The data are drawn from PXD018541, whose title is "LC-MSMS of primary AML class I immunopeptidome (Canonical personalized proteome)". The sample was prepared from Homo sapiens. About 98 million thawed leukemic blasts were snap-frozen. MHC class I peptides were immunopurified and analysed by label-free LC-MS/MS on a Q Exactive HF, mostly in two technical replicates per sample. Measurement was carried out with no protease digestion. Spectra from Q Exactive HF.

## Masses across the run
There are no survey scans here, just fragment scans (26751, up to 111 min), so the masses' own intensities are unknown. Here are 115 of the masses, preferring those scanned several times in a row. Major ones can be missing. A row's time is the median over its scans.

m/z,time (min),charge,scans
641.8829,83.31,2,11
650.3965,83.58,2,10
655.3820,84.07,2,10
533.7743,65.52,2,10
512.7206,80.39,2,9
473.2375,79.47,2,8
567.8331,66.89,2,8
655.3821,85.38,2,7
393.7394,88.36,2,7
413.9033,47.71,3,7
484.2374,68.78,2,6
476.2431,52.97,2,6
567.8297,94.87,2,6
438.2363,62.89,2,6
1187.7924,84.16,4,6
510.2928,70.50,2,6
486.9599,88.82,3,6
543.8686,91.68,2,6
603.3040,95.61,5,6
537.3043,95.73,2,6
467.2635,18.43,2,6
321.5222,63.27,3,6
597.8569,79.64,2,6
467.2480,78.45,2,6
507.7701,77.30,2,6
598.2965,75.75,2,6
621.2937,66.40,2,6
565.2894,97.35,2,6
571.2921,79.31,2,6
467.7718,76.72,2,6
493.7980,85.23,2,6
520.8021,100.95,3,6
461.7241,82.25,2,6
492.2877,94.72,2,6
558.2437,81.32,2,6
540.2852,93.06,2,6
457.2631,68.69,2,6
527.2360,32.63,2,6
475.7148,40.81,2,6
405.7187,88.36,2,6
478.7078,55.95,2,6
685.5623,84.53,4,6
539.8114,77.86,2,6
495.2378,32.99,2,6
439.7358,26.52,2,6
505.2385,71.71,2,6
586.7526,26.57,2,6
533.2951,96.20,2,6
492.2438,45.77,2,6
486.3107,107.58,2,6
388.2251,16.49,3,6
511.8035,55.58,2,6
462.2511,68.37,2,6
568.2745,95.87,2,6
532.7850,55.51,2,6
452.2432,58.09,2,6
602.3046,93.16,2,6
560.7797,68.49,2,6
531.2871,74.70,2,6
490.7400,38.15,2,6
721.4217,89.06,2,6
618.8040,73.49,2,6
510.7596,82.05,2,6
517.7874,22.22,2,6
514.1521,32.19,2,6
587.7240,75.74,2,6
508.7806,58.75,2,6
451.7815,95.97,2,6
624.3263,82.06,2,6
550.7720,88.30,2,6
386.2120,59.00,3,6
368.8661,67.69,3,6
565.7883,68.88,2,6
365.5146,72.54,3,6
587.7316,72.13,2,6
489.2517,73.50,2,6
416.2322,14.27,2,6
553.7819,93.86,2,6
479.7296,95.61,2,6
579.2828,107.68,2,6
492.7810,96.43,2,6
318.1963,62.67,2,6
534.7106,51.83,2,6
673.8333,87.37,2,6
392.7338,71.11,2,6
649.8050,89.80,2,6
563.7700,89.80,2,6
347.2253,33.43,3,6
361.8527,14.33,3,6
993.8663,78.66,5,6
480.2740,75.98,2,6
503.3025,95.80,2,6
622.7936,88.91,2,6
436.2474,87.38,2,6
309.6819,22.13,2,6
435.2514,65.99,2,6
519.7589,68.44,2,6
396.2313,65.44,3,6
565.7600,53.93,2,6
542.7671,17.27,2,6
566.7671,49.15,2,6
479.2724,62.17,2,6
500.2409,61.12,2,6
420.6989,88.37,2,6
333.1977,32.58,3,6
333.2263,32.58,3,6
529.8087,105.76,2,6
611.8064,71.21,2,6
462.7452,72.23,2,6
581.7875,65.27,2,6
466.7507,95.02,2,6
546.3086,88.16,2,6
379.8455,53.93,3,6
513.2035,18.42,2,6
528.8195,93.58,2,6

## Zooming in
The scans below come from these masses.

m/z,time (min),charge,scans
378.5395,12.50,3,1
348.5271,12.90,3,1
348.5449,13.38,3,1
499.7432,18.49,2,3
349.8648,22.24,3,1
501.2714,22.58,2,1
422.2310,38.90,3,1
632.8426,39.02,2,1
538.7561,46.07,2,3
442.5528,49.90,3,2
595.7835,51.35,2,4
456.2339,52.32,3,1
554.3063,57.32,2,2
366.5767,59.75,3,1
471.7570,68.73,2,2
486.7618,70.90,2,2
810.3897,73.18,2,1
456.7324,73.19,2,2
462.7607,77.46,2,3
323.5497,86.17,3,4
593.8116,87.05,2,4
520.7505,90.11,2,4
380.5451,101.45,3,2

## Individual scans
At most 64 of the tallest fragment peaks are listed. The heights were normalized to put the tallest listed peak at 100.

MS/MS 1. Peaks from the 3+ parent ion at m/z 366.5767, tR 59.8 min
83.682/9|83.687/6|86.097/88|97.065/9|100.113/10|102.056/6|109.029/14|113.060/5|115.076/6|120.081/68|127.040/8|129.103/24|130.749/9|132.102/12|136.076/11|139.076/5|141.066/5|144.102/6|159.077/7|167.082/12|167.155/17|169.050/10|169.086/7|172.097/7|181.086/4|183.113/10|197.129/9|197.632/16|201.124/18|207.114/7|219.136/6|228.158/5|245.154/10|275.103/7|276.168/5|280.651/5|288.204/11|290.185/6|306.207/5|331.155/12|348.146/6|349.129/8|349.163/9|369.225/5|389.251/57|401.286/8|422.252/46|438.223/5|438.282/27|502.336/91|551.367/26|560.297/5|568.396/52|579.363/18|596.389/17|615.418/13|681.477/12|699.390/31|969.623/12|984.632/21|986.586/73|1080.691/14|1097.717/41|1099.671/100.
Interpretation: KRTPLLTRL
Assignment confidence: almost certain
Assigned peaks: [(86.097, "imm(L/I)"), (132.102, "y1+"), (288.204, "y2+"), (290.185, "b5-NH3++"), (369.225, "b3-NH3+"), (389.251, "y3+"), (502.336, "y4+"), (568.396, "a5+"), (579.363, "b5-NH3+"), (596.389, "b5+"), (615.418, "y5+"), (969.623, "y8+"), (1097.717, "prec+")]

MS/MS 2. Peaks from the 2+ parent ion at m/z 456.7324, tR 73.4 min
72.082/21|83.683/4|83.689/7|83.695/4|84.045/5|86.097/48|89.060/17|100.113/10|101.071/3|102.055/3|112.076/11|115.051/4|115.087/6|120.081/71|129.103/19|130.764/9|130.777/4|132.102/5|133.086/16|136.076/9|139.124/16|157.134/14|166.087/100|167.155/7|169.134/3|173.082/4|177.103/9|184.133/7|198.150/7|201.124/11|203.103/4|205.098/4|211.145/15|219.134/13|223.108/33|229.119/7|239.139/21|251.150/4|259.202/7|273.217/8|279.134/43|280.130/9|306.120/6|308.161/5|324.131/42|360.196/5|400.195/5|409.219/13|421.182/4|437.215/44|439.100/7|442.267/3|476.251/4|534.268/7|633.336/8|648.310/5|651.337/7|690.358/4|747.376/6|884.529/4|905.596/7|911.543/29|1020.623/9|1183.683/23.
Interpretation: GEHLPVGGF
Assignment confidence: almost certain
Assigned peaks: [(72.082, "imm(V)"), (84.045, "imm(E-H2O)"), (86.097, "imm(L/I)"), (102.055, "imm(E)"), (115.051, "int(GG)"), (120.081, "imm(F)"), (166.087, "y1+"), (205.098, "y2-H2O+"), (211.145, "int(LP)"), (223.108, "y2+"), (251.150, "int(HL)"), (280.130, "y3+"), (306.120, "b3-H2O+"), (324.131, "b3+"), (409.219, "a4+"), (437.215, "b4+"), (476.251, "y5+"), (534.268, "b5+"), (633.336, "b6+"), (690.358, "b7+"), (747.376, "b8+")]

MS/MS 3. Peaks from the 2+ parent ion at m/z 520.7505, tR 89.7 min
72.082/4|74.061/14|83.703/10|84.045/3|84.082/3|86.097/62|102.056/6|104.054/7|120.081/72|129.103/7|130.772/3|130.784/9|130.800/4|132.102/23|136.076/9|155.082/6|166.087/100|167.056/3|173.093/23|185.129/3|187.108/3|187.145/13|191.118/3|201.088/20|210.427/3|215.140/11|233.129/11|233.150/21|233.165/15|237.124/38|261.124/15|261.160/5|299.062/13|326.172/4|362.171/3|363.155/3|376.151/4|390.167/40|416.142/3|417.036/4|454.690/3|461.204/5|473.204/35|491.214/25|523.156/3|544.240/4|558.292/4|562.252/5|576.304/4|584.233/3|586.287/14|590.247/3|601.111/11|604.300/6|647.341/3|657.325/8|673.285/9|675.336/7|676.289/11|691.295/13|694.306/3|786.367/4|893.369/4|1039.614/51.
Interpretation: AEPYETIAF
Assignment confidence: almost certain
Assigned peaks: [(74.061, "imm(T)"), (84.045, "imm(E-H2O)"), (86.097, "imm(L/I)"), (102.056, "imm(E)"), (120.081, "imm(F)"), (136.076, "imm(Y)"), (166.087, "y1+"), (173.093, "a2+"), (185.129, "int(IA)"), (187.145, "int(TI-CO)"), (201.088, "b2+"), (215.140, "int(TI)"), (233.129, "int(PY-CO)"), (237.124, "y2+"), (261.124, "int(PY)"), (390.167, "int(EPY)"), (461.204, "b4+"), (491.214, "int(PYET)"), (562.252, "a5+"), (590.247, "b5+"), (604.300, "int(PYETI)"), (673.285, "b6-H2O+"), (675.336, "int(PYETIA)"), (691.295, "b6+"), (786.367, "b7-H2O+")]

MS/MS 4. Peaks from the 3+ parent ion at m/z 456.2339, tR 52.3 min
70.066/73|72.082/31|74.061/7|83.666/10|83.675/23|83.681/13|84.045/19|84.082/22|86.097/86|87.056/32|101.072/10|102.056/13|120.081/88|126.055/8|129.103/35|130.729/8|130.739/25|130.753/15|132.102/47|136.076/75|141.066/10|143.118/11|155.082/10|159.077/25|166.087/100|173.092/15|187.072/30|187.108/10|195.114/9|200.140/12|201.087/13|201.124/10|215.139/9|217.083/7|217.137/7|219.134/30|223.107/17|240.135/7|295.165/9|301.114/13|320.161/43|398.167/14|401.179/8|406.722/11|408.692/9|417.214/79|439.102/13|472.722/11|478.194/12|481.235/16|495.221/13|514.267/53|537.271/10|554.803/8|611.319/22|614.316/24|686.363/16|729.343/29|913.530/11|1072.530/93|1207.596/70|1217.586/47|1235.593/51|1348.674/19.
Interpretation: RRWDDSQKYL
Assignment confidence: almost certain
Assigned peaks: [(84.045, "imm(Q-NH3)"), (84.082, "imm(K-NH3)"), (86.097, "imm(L/I)"), (101.072, "imm(Q)"), (132.102, "y1+"), (136.076, "imm(Y)"), (295.165, "y2+"), (408.692, "b6++"), (472.722, "b7++"), (614.316, "b4+"), (729.343, "b5+"), (1072.530, "b8+"), (1207.596, "a9+"), (1217.586, "b9-H2O+"), (1235.593, "b9+")]

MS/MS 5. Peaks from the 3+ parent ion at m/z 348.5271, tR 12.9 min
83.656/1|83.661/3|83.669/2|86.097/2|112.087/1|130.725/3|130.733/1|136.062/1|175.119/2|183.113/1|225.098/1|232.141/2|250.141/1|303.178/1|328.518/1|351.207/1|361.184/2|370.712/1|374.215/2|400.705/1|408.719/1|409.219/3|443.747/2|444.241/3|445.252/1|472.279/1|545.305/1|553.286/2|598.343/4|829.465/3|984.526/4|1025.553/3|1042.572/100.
Interpretation: ARDRALEGR
Assignment confidence: highly likely
Assigned peaks: [(86.097, "imm(L/I)"), (112.087, "imm(R-NH3)"), (175.119, "y1+"), (232.141, "y2+"), (250.141, "b4++"), (351.207, "y6++"), (361.184, "y3+"), (408.719, "y7++"), (545.305, "y5+"), (553.286, "b5-NH3+")]
Probably mixed in: GRLRDAAQR [z=3] - y2+ 303.178, y3+ 374.215, y4+ 445.252, b5+ 598.343, y7+ 829.465

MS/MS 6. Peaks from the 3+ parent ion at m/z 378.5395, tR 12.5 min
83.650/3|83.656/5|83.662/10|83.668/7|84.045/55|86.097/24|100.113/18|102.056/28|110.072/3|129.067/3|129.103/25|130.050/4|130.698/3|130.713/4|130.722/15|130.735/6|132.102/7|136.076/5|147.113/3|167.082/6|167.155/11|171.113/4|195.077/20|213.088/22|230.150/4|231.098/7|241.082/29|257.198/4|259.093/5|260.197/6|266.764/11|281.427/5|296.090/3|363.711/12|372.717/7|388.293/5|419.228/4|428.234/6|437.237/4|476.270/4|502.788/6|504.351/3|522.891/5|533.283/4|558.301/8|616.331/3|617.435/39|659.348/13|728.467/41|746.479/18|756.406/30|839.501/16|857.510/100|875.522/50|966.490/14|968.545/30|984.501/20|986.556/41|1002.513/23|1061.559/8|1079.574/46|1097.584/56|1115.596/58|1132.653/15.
Interpretation: EEEETKKKL
Assignment confidence: almost certain
Assigned peaks: [(84.045, "imm(E-H2O)"), (86.097, "imm(L/I)"), (102.056, "a1+"), (132.102, "y1+"), (230.150, "int(TK)"), (231.098, "a2+"), (241.082, "b2-H2O+"), (257.198, "int(KK)"), (259.093, "b2+"), (260.197, "y2+"), (388.293, "y3+"), (502.788, "y8++"), (617.435, "y5+"), (728.467, "y6-H2O+"), (746.479, "y6+"), (857.510, "y7-H2O+"), (875.522, "y7+"), (984.501, "b8-H2O+"), (986.556, "y8-H2O+"), (1002.513, "b8+")]

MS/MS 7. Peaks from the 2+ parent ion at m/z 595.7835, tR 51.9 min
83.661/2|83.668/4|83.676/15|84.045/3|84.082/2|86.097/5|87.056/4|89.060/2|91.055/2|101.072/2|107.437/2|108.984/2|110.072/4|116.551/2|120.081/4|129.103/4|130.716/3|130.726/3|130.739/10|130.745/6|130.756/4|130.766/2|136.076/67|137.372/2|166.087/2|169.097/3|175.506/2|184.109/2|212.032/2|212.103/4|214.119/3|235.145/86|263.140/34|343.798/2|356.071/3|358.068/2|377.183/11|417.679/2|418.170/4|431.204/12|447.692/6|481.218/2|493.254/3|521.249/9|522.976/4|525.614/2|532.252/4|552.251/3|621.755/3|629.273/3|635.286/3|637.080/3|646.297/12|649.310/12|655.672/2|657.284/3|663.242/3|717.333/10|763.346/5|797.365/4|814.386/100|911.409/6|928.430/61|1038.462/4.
Interpretation: YVNPANTHQF
Assignment confidence: almost certain
Assigned peaks: [(84.045, "imm(Q-NH3)"), (87.056, "imm(N)"), (101.072, "imm(Q)"), (110.072, "imm(H)"), (120.081, "imm(F)"), (136.076, "imm(Y)"), (166.087, "y1+"), (169.097, "int(PA)"), (184.109, "int(NP-CO)"), (212.103, "int(NP)"), (214.119, "int(VN)"), (235.145, "a2+"), (263.140, "b2+"), (377.183, "b3+"), (431.204, "y3+"), (481.218, "int(NTHQ)"), (521.249, "int(PANTH)"), (532.252, "y4+"), (629.273, "y5-NH3+"), (646.297, "y5+"), (649.310, "int(PANTHQ)"), (717.333, "y6+"), (797.365, "y7-NH3+"), (814.386, "y7+"), (911.409, "y8-NH3+"), (928.430, "y8+")]

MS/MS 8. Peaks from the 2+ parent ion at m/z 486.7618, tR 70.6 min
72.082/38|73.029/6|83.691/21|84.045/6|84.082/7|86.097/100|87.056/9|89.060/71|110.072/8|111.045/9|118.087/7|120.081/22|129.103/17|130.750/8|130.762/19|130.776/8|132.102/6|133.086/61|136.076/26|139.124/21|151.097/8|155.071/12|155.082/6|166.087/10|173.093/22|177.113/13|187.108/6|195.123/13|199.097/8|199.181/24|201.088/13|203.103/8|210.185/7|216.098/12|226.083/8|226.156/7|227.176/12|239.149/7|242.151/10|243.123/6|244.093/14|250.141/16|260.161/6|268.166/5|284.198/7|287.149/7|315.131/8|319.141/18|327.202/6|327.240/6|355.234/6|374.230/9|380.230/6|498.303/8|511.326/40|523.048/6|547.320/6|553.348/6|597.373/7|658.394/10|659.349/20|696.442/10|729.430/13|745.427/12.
Interpretation: NEAFPGPKL
Assignment confidence: almost certain
Assigned peaks: [(84.045, "imm(E-H2O)"), (84.082, "imm(K-NH3)"), (86.097, "imm(L/I)"), (87.056, "a1+"), (120.081, "imm(F)"), (132.102, "y1+"), (216.098, "a2+"), (226.083, "b2-H2O+"), (244.093, "b2+"), (315.131, "b3+"), (380.230, "int(PGPK)"), (511.326, "y5+"), (658.394, "y6+"), (729.430, "y7+")]

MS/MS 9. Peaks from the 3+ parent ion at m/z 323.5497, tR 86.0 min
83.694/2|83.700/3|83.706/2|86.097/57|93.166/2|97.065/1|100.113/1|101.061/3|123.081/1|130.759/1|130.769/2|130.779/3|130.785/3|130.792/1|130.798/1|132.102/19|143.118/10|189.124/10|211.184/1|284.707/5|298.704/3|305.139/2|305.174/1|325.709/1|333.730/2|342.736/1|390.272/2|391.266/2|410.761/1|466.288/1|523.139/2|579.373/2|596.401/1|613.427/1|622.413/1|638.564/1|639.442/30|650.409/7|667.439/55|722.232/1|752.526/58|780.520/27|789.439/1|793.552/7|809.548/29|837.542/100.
Interpretation: RRLGLALGL
Assignment confidence: almost certain
Assigned peaks: [(86.097, "imm(L/I)"), (132.102, "y1+"), (189.124, "y2+"), (298.704, "b5++"), (325.709, "b6-NH3++"), (410.761, "b8-NH3++"), (466.288, "b4-NH3+"), (579.373, "b5-NH3+"), (596.401, "b5+"), (639.442, "a6+"), (650.409, "b6-NH3+"), (667.439, "b6+"), (752.526, "a7+"), (780.520, "b7+"), (809.548, "a8+"), (837.542, "b8+")]

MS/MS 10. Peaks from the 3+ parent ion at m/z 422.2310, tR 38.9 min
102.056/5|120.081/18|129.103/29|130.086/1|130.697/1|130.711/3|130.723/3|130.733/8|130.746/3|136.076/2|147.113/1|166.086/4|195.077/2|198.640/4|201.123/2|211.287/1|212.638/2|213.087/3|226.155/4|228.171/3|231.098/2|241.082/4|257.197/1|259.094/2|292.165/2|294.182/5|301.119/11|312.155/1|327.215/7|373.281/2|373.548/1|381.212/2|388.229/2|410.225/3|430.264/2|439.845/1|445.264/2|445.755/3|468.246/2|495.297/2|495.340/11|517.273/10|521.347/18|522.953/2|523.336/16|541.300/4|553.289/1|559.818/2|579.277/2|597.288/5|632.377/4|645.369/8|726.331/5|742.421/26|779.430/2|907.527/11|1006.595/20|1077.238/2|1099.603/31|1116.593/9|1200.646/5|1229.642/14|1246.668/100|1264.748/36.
Interpretation: EEVKEEVKKF
Assignment confidence: almost certain
Assigned peaks: [(102.056, "a1+"), (120.081, "imm(F)"), (166.086, "y1+"), (231.098, "a2+"), (241.082, "b2-H2O+"), (259.094, "b2+"), (294.182, "y2+"), (381.212, "y6-H2O++"), (445.264, "y7-H2O++"), (445.755, "y7-NH3++"), (468.246, "b4-H2O+"), (521.347, "y4+"), (541.300, "b9-H2O++"), (597.288, "b5-H2O+"), (632.377, "y5-H2O+"), (726.331, "b6-H2O+"), (779.430, "y6+"), (907.527, "y7+"), (1006.595, "y8+"), (1099.603, "b9+")]
Probably mixed in: GRLPVPKEVNR [z=3] - b3+ 327.215, y3+ 388.229, y4+ 517.273, b5+ 523.336, y5+ 645.369, y6+ 742.421

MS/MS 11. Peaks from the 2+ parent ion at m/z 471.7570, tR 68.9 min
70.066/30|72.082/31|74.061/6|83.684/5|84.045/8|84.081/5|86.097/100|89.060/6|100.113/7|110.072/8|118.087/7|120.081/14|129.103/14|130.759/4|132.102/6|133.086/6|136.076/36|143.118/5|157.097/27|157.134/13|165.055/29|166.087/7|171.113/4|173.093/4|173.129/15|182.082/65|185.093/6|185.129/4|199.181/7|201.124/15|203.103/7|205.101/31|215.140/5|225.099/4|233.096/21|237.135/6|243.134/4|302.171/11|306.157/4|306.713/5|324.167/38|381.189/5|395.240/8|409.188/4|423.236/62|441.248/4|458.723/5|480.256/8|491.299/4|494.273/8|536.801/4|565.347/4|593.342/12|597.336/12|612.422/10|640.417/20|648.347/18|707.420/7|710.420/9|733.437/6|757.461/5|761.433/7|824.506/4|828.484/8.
Interpretation: SVHVPAGLY
Assignment confidence: almost certain
Assigned peaks: [(70.066, "imm(P)"), (72.082, "imm(V)"), (86.097, "imm(L/I)"), (110.072, "imm(H)"), (136.076, "imm(Y)"), (143.118, "int(GL-CO)"), (171.113, "int(GL)"), (182.082, "y1+"), (237.135, "int(VH)"), (306.157, "b3-H2O+"), (324.167, "b3+"), (395.240, "a4+"), (423.236, "b4+"), (648.347, "b7+"), (733.437, "a8+"), (761.433, "b8+")]

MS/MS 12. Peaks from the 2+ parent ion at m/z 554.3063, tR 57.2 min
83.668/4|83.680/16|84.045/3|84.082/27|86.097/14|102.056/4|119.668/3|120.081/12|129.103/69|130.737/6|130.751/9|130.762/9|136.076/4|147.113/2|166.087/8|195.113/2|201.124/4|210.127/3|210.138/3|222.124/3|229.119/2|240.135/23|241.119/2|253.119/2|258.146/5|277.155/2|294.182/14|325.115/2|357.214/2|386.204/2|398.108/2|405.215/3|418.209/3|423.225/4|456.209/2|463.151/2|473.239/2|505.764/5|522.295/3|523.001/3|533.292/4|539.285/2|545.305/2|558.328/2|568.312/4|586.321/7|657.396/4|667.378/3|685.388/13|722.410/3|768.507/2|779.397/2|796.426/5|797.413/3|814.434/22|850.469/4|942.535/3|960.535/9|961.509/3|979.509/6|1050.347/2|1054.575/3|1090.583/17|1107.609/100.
Interpretation: KEQSIVEKF
Assignment confidence: almost certain
Assigned peaks: [(84.045, "imm(E-H2O)"), (84.082, "imm(K-NH3)"), (86.097, "imm(L/I)"), (102.056, "imm(E)"), (120.081, "imm(F)"), (166.087, "y1+"), (240.135, "b2-H2O+"), (241.119, "b2-NH3+"), (258.146, "b2+"), (277.155, "y2-NH3+"), (294.182, "y2+"), (357.214, "int(VEK)"), (386.204, "b3+"), (405.215, "y3-H2O+"), (423.225, "y3+"), (456.209, "b4-NH3+"), (473.239, "b4+"), (522.295, "y4+"), (545.305, "prec-H2O++"), (558.328, "a5+"), (568.312, "b5-H2O+"), (586.321, "b5+"), (657.396, "a6+"), (667.378, "b6-H2O+"), (685.388, "b6+"), (722.410, "y6+"), (796.426, "b7-H2O+"), (797.413, "b7-NH3+"), (814.434, "b7+"), (850.469, "y7+"), (942.535, "b8+"), (961.509, "y8-H2O+"), (979.509, "y8+"), (1107.609, "prec+")]

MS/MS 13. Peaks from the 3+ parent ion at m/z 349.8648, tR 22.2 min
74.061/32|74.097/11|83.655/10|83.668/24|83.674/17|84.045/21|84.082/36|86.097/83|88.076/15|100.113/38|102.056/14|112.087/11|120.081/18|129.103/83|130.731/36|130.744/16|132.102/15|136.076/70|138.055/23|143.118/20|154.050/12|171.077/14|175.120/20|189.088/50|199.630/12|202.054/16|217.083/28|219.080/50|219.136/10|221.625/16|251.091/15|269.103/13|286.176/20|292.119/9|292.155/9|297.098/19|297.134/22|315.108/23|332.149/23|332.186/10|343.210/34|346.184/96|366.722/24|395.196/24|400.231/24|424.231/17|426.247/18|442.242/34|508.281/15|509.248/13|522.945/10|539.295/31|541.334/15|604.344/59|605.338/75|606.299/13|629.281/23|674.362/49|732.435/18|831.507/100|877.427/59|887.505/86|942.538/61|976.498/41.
Interpretation: SEVKSRQTL
Assignment confidence: almost certain
Assigned peaks: [(74.061, "imm(T)"), (84.045, "imm(E-H2O)"), (84.082, "imm(K-NH3)"), (86.097, "imm(L/I)"), (102.056, "imm(E)"), (112.087, "imm(R-NH3)"), (132.102, "y1+"), (189.088, "a2+"), (217.083, "b2+"), (366.722, "y6++"), (604.344, "y5+"), (732.435, "y6+"), (831.507, "y7+"), (942.538, "y8-H2O+")]

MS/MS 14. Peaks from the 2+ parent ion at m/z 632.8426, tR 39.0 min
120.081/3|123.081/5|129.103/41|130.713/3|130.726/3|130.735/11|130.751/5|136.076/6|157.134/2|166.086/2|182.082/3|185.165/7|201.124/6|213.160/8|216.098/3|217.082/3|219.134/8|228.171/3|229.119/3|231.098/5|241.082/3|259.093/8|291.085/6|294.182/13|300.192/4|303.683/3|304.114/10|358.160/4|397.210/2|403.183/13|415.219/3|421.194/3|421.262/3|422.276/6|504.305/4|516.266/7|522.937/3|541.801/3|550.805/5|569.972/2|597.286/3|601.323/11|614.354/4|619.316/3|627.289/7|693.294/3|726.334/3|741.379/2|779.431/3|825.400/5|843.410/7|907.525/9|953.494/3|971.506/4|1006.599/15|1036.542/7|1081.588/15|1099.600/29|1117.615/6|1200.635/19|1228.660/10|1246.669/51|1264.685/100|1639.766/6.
The same neutral mass as scan 10, in a different charge state and at about the same time. The peaks in common include scan 10's b2+, b9+, y1+, y2+, y6+, y7+ and y8+.
Interpretation: EEVKEEVKKF
Assignment confidence: almost certain
Assigned peaks: [(120.081, "imm(F)"), (166.086, "y1+"), (231.098, "a2+"), (241.082, "b2-H2O+"), (259.093, "b2+"), (294.182, "y2+"), (358.160, "b3+"), (422.276, "y3+"), (597.286, "b5-H2O+"), (726.334, "b6-H2O+"), (779.431, "y6+"), (825.400, "b7-H2O+"), (843.410, "b7+"), (907.525, "y7+"), (953.494, "b8-H2O+"), (971.506, "b8+"), (1006.599, "y8+"), (1081.588, "b9-H2O+"), (1099.600, "b9+"), (1264.685, "prec+")]

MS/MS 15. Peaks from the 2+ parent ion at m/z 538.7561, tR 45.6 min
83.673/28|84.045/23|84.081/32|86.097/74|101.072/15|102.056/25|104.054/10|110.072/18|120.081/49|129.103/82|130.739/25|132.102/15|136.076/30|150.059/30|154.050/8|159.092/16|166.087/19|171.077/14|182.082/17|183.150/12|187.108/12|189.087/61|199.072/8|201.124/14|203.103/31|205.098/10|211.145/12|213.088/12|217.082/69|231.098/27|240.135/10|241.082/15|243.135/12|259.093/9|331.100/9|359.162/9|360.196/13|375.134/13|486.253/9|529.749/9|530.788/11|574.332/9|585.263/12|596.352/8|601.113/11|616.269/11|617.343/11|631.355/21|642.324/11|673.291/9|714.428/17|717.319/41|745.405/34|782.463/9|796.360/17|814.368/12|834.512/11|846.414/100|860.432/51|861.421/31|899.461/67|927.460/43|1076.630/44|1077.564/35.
Interpretation: SEDQRTPLM
Assignment confidence: almost certain
Assigned peaks: [(84.045, "imm(E-H2O)"), (86.097, "imm(L/I)"), (101.072, "imm(Q)"), (102.056, "imm(E)"), (104.054, "imm(M)"), (150.059, "y1+"), (189.087, "a2+"), (199.072, "b2-H2O+"), (217.082, "b2+"), (359.162, "b6++"), (360.196, "y3+"), (529.749, "prec-H2O++"), (616.269, "b5+"), (617.343, "y5+"), (717.319, "b6+"), (745.405, "y6+"), (796.360, "b7-H2O+"), (814.368, "b7+"), (860.432, "y7+"), (899.461, "a8+"), (927.460, "b8+")]

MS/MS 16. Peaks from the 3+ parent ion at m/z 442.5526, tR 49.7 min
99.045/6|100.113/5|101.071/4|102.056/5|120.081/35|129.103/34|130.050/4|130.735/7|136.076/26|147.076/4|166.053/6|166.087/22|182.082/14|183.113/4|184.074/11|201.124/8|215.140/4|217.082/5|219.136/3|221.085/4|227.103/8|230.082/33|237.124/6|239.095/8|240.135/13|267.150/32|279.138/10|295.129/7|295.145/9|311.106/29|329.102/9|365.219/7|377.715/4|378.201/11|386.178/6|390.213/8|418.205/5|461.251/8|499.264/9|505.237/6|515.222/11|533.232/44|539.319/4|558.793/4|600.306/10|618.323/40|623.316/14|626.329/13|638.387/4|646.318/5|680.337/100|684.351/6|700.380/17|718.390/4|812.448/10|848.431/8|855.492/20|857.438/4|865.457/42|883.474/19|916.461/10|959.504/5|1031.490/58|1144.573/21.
Interpretation: DSRSSLGGRDLY
Assignment confidence: highly likely
Assigned peaks: [(136.076, "imm(Y)"), (182.082, "y1+"), (386.178, "int(GGRD)"), (418.205, "int(SRSS)"), (505.237, "a5+"), (515.222, "b5-H2O+"), (533.232, "b5+"), (618.323, "a6+"), (623.316, "y5+"), (646.318, "b6+"), (680.337, "y6+"), (916.461, "b9+"), (1031.490, "b10+"), (1144.573, "b11+")]

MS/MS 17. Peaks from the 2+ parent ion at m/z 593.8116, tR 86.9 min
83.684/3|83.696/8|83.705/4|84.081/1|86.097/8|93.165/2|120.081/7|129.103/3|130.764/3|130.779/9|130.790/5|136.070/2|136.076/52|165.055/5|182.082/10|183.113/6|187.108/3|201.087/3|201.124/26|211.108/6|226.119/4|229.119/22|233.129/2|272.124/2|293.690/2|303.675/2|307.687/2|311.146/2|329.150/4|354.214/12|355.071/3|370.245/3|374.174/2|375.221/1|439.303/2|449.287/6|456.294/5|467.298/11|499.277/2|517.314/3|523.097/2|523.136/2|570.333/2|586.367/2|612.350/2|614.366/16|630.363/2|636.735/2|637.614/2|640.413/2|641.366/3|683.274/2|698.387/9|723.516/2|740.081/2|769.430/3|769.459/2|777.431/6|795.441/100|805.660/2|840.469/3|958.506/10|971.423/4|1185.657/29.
Interpretation: EVYPGAKLFY
Assignment confidence: almost certain
Assigned peaks: [(84.081, "imm(K-NH3)"), (86.097, "imm(L/I)"), (120.081, "imm(F)"), (136.076, "imm(Y)"), (182.082, "y1+"), (201.124, "a2+"), (211.108, "b2-H2O+"), (226.119, "int(PGA)"), (229.119, "b2+"), (329.150, "y2+"), (354.214, "int(PGAK)"), (370.245, "int(GAKL)"), (374.174, "b3-H2O+"), (467.298, "int(PGAKL)"), (570.333, "y4+"), (614.366, "int(PGAKLF)"), (641.366, "y5+"), (698.387, "y6+"), (795.441, "y7+"), (840.469, "b8-H2O+"), (958.506, "y8+")]

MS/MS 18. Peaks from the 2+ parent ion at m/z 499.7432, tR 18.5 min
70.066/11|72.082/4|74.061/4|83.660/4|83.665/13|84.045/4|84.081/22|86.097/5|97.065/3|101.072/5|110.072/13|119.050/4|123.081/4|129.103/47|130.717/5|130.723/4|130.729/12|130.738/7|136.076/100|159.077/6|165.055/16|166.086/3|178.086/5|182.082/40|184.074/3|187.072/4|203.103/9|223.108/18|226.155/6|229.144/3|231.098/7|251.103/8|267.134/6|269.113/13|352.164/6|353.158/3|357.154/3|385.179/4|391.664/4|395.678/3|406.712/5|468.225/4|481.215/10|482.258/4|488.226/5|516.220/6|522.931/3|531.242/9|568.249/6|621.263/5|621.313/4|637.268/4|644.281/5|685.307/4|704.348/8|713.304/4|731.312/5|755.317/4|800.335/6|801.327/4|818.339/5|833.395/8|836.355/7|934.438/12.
Interpretation: GEKDSSKTF
Assignment confidence: highly likely
Assigned peaks: [(74.061, "imm(T)"), (84.045, "imm(E-H2O)"), (84.081, "imm(K-NH3)"), (159.077, "a2+"), (166.086, "y1+"), (187.072, "b2+"), (267.134, "y2+"), (406.712, "y7++"), (482.258, "y4+"), (833.395, "b8+")]

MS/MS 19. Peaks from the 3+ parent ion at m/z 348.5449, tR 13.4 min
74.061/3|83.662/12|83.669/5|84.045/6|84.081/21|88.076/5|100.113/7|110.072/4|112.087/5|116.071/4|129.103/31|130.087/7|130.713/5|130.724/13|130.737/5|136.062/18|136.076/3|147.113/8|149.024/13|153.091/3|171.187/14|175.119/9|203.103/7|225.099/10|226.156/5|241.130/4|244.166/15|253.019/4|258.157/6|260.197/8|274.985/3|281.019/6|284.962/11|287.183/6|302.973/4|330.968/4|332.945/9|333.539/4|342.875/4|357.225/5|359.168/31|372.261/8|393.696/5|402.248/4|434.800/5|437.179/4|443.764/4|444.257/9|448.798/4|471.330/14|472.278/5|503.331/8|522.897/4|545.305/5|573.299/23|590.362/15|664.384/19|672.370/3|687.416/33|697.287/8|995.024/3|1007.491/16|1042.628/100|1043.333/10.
Interpretation: TRVSEVKPK
Assignment confidence: almost certain
Assigned peaks: [(74.061, "y1++"), (84.045, "imm(E-H2O)"), (84.081, "imm(K-NH3)"), (112.087, "imm(R-NH3)"), (129.103, "y1-H2O+"), (130.087, "y1-NH3+"), (147.113, "y1+"), (226.156, "y2-H2O+"), (241.130, "b2-NH3+"), (244.166, "y2+"), (258.157, "b2+"), (357.225, "b3+"), (372.261, "y3+"), (444.257, "b4+"), (471.330, "y4+"), (545.305, "a5+"), (573.299, "b5+"), (672.370, "b6+")]

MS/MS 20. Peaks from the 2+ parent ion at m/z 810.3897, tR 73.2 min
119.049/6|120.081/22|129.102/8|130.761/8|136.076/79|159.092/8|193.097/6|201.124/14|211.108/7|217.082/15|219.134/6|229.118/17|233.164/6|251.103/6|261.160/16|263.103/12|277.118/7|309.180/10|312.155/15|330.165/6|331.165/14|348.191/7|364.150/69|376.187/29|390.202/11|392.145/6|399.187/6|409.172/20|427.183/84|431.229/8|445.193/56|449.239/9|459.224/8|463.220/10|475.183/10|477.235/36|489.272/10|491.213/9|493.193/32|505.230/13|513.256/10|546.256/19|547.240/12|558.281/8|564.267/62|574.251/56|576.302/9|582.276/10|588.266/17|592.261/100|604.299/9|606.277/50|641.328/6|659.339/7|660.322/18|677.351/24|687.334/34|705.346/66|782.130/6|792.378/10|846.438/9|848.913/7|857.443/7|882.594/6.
Interpretation: no peptide assigned

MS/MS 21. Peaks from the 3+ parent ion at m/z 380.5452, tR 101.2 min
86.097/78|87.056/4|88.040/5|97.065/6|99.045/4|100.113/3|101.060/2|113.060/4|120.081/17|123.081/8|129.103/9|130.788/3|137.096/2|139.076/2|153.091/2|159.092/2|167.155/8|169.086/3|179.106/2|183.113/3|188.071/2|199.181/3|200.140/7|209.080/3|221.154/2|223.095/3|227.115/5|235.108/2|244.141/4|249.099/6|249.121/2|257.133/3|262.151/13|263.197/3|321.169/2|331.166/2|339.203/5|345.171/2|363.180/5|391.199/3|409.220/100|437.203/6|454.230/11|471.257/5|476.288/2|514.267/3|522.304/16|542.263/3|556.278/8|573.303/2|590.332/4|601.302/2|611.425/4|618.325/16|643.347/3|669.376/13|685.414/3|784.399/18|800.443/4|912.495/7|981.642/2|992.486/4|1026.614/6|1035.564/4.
Interpretation: NLKDFISRF
Assignment confidence: almost certain
Assigned peaks: [(86.097, "imm(L/I)"), (87.056, "a1+"), (88.040, "imm(D)"), (120.081, "imm(F)"), (200.140, "a2+"), (244.141, "int(SR)"), (339.203, "b3-NH3+"), (391.199, "int(KDF)"), (409.220, "y3+"), (454.230, "b4-NH3+"), (471.257, "b4+"), (522.304, "y4+"), (590.332, "a5+"), (601.302, "b5-NH3+"), (618.325, "b5+"), (669.376, "y5+"), (784.399, "y6+"), (912.495, "y7+")]

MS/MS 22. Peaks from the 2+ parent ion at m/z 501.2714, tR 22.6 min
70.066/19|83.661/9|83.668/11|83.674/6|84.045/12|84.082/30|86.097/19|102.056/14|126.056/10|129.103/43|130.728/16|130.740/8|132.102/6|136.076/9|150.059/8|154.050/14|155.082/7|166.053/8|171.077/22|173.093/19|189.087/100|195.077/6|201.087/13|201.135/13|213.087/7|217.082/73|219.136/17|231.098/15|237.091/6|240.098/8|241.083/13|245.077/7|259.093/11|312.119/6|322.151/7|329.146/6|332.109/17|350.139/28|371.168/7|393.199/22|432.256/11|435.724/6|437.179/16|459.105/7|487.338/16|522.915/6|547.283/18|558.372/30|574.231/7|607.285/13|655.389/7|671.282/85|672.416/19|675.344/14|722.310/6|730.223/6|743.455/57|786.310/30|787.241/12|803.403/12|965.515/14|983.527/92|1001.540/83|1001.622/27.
Interpretation: EEANAARKL
Assignment confidence: almost certain
Assigned peaks: [(84.045, "imm(E-H2O)"), (84.082, "imm(K-NH3)"), (86.097, "imm(L/I)"), (102.056, "a1+"), (132.102, "y1+"), (231.098, "a2+"), (241.083, "b2-H2O+"), (259.093, "b2+"), (312.119, "b3-H2O+"), (435.724, "b8++"), (487.338, "y4+"), (558.372, "y5+"), (655.389, "y6-NH3+"), (672.416, "y6+"), (743.455, "y7+"), (1001.540, "prec+")]
Probably mixed in: SEDPSHPSM[+15.9949] [z=2] - y1+ 166.053, b2+ 217.082, b3+ 332.109, y3+ 350.139, y5+ 574.231, y6+ 671.282, y7+ 786.310

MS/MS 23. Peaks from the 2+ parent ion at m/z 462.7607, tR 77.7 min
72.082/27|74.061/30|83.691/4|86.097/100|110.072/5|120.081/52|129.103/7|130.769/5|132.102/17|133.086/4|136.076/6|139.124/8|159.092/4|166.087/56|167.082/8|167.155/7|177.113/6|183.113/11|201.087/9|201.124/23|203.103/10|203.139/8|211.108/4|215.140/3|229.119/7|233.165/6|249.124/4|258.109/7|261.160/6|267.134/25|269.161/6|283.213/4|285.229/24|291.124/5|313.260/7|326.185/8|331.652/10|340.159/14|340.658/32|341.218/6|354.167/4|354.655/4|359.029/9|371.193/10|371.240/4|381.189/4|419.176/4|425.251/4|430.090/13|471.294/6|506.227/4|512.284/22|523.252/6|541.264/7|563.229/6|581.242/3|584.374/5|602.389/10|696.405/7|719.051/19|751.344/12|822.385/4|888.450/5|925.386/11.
Interpretation: EVALSVGHL
Assignment confidence: almost certain
Assigned peaks: [(72.082, "imm(V)"), (86.097, "imm(L/I)"), (110.072, "imm(H)"), (132.102, "y1+"), (201.124, "a2+"), (211.108, "b2-H2O+"), (229.119, "b2+"), (269.161, "y2+"), (326.185, "y3+"), (381.189, "int(SVGH)"), (425.251, "y4+"), (512.284, "y5+"), (696.405, "y7+")]

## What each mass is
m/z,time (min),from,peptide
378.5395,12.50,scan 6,EEEETKKKL
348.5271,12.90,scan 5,ARDRALEGR
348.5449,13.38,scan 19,TRVSEVKPK
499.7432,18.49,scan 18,GEKDSSKTF
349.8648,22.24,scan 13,SEVKSRQTL
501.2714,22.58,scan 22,EEANAARKL
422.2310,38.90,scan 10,EEVKEEVKKF
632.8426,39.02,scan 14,EEVKEEVKKF
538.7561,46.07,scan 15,SEDQRTPLM
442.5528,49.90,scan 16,DSRSSLGGRDLY
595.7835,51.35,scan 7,YVNPANTHQF
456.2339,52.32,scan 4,RRWDDSQKYL
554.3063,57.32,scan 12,KEQSIVEKF
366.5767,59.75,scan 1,KRTPLLTRL
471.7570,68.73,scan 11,SVHVPAGLY
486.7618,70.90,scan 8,NEAFPGPKL
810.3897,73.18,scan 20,unknown
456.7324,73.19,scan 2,GEHLPVGGF
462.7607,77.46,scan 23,EVALSVGHL
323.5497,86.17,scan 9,RRLGLALGL
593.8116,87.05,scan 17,EVYPGAKLFY
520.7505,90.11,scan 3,AEPYETIAF
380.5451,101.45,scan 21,NLKDFISRF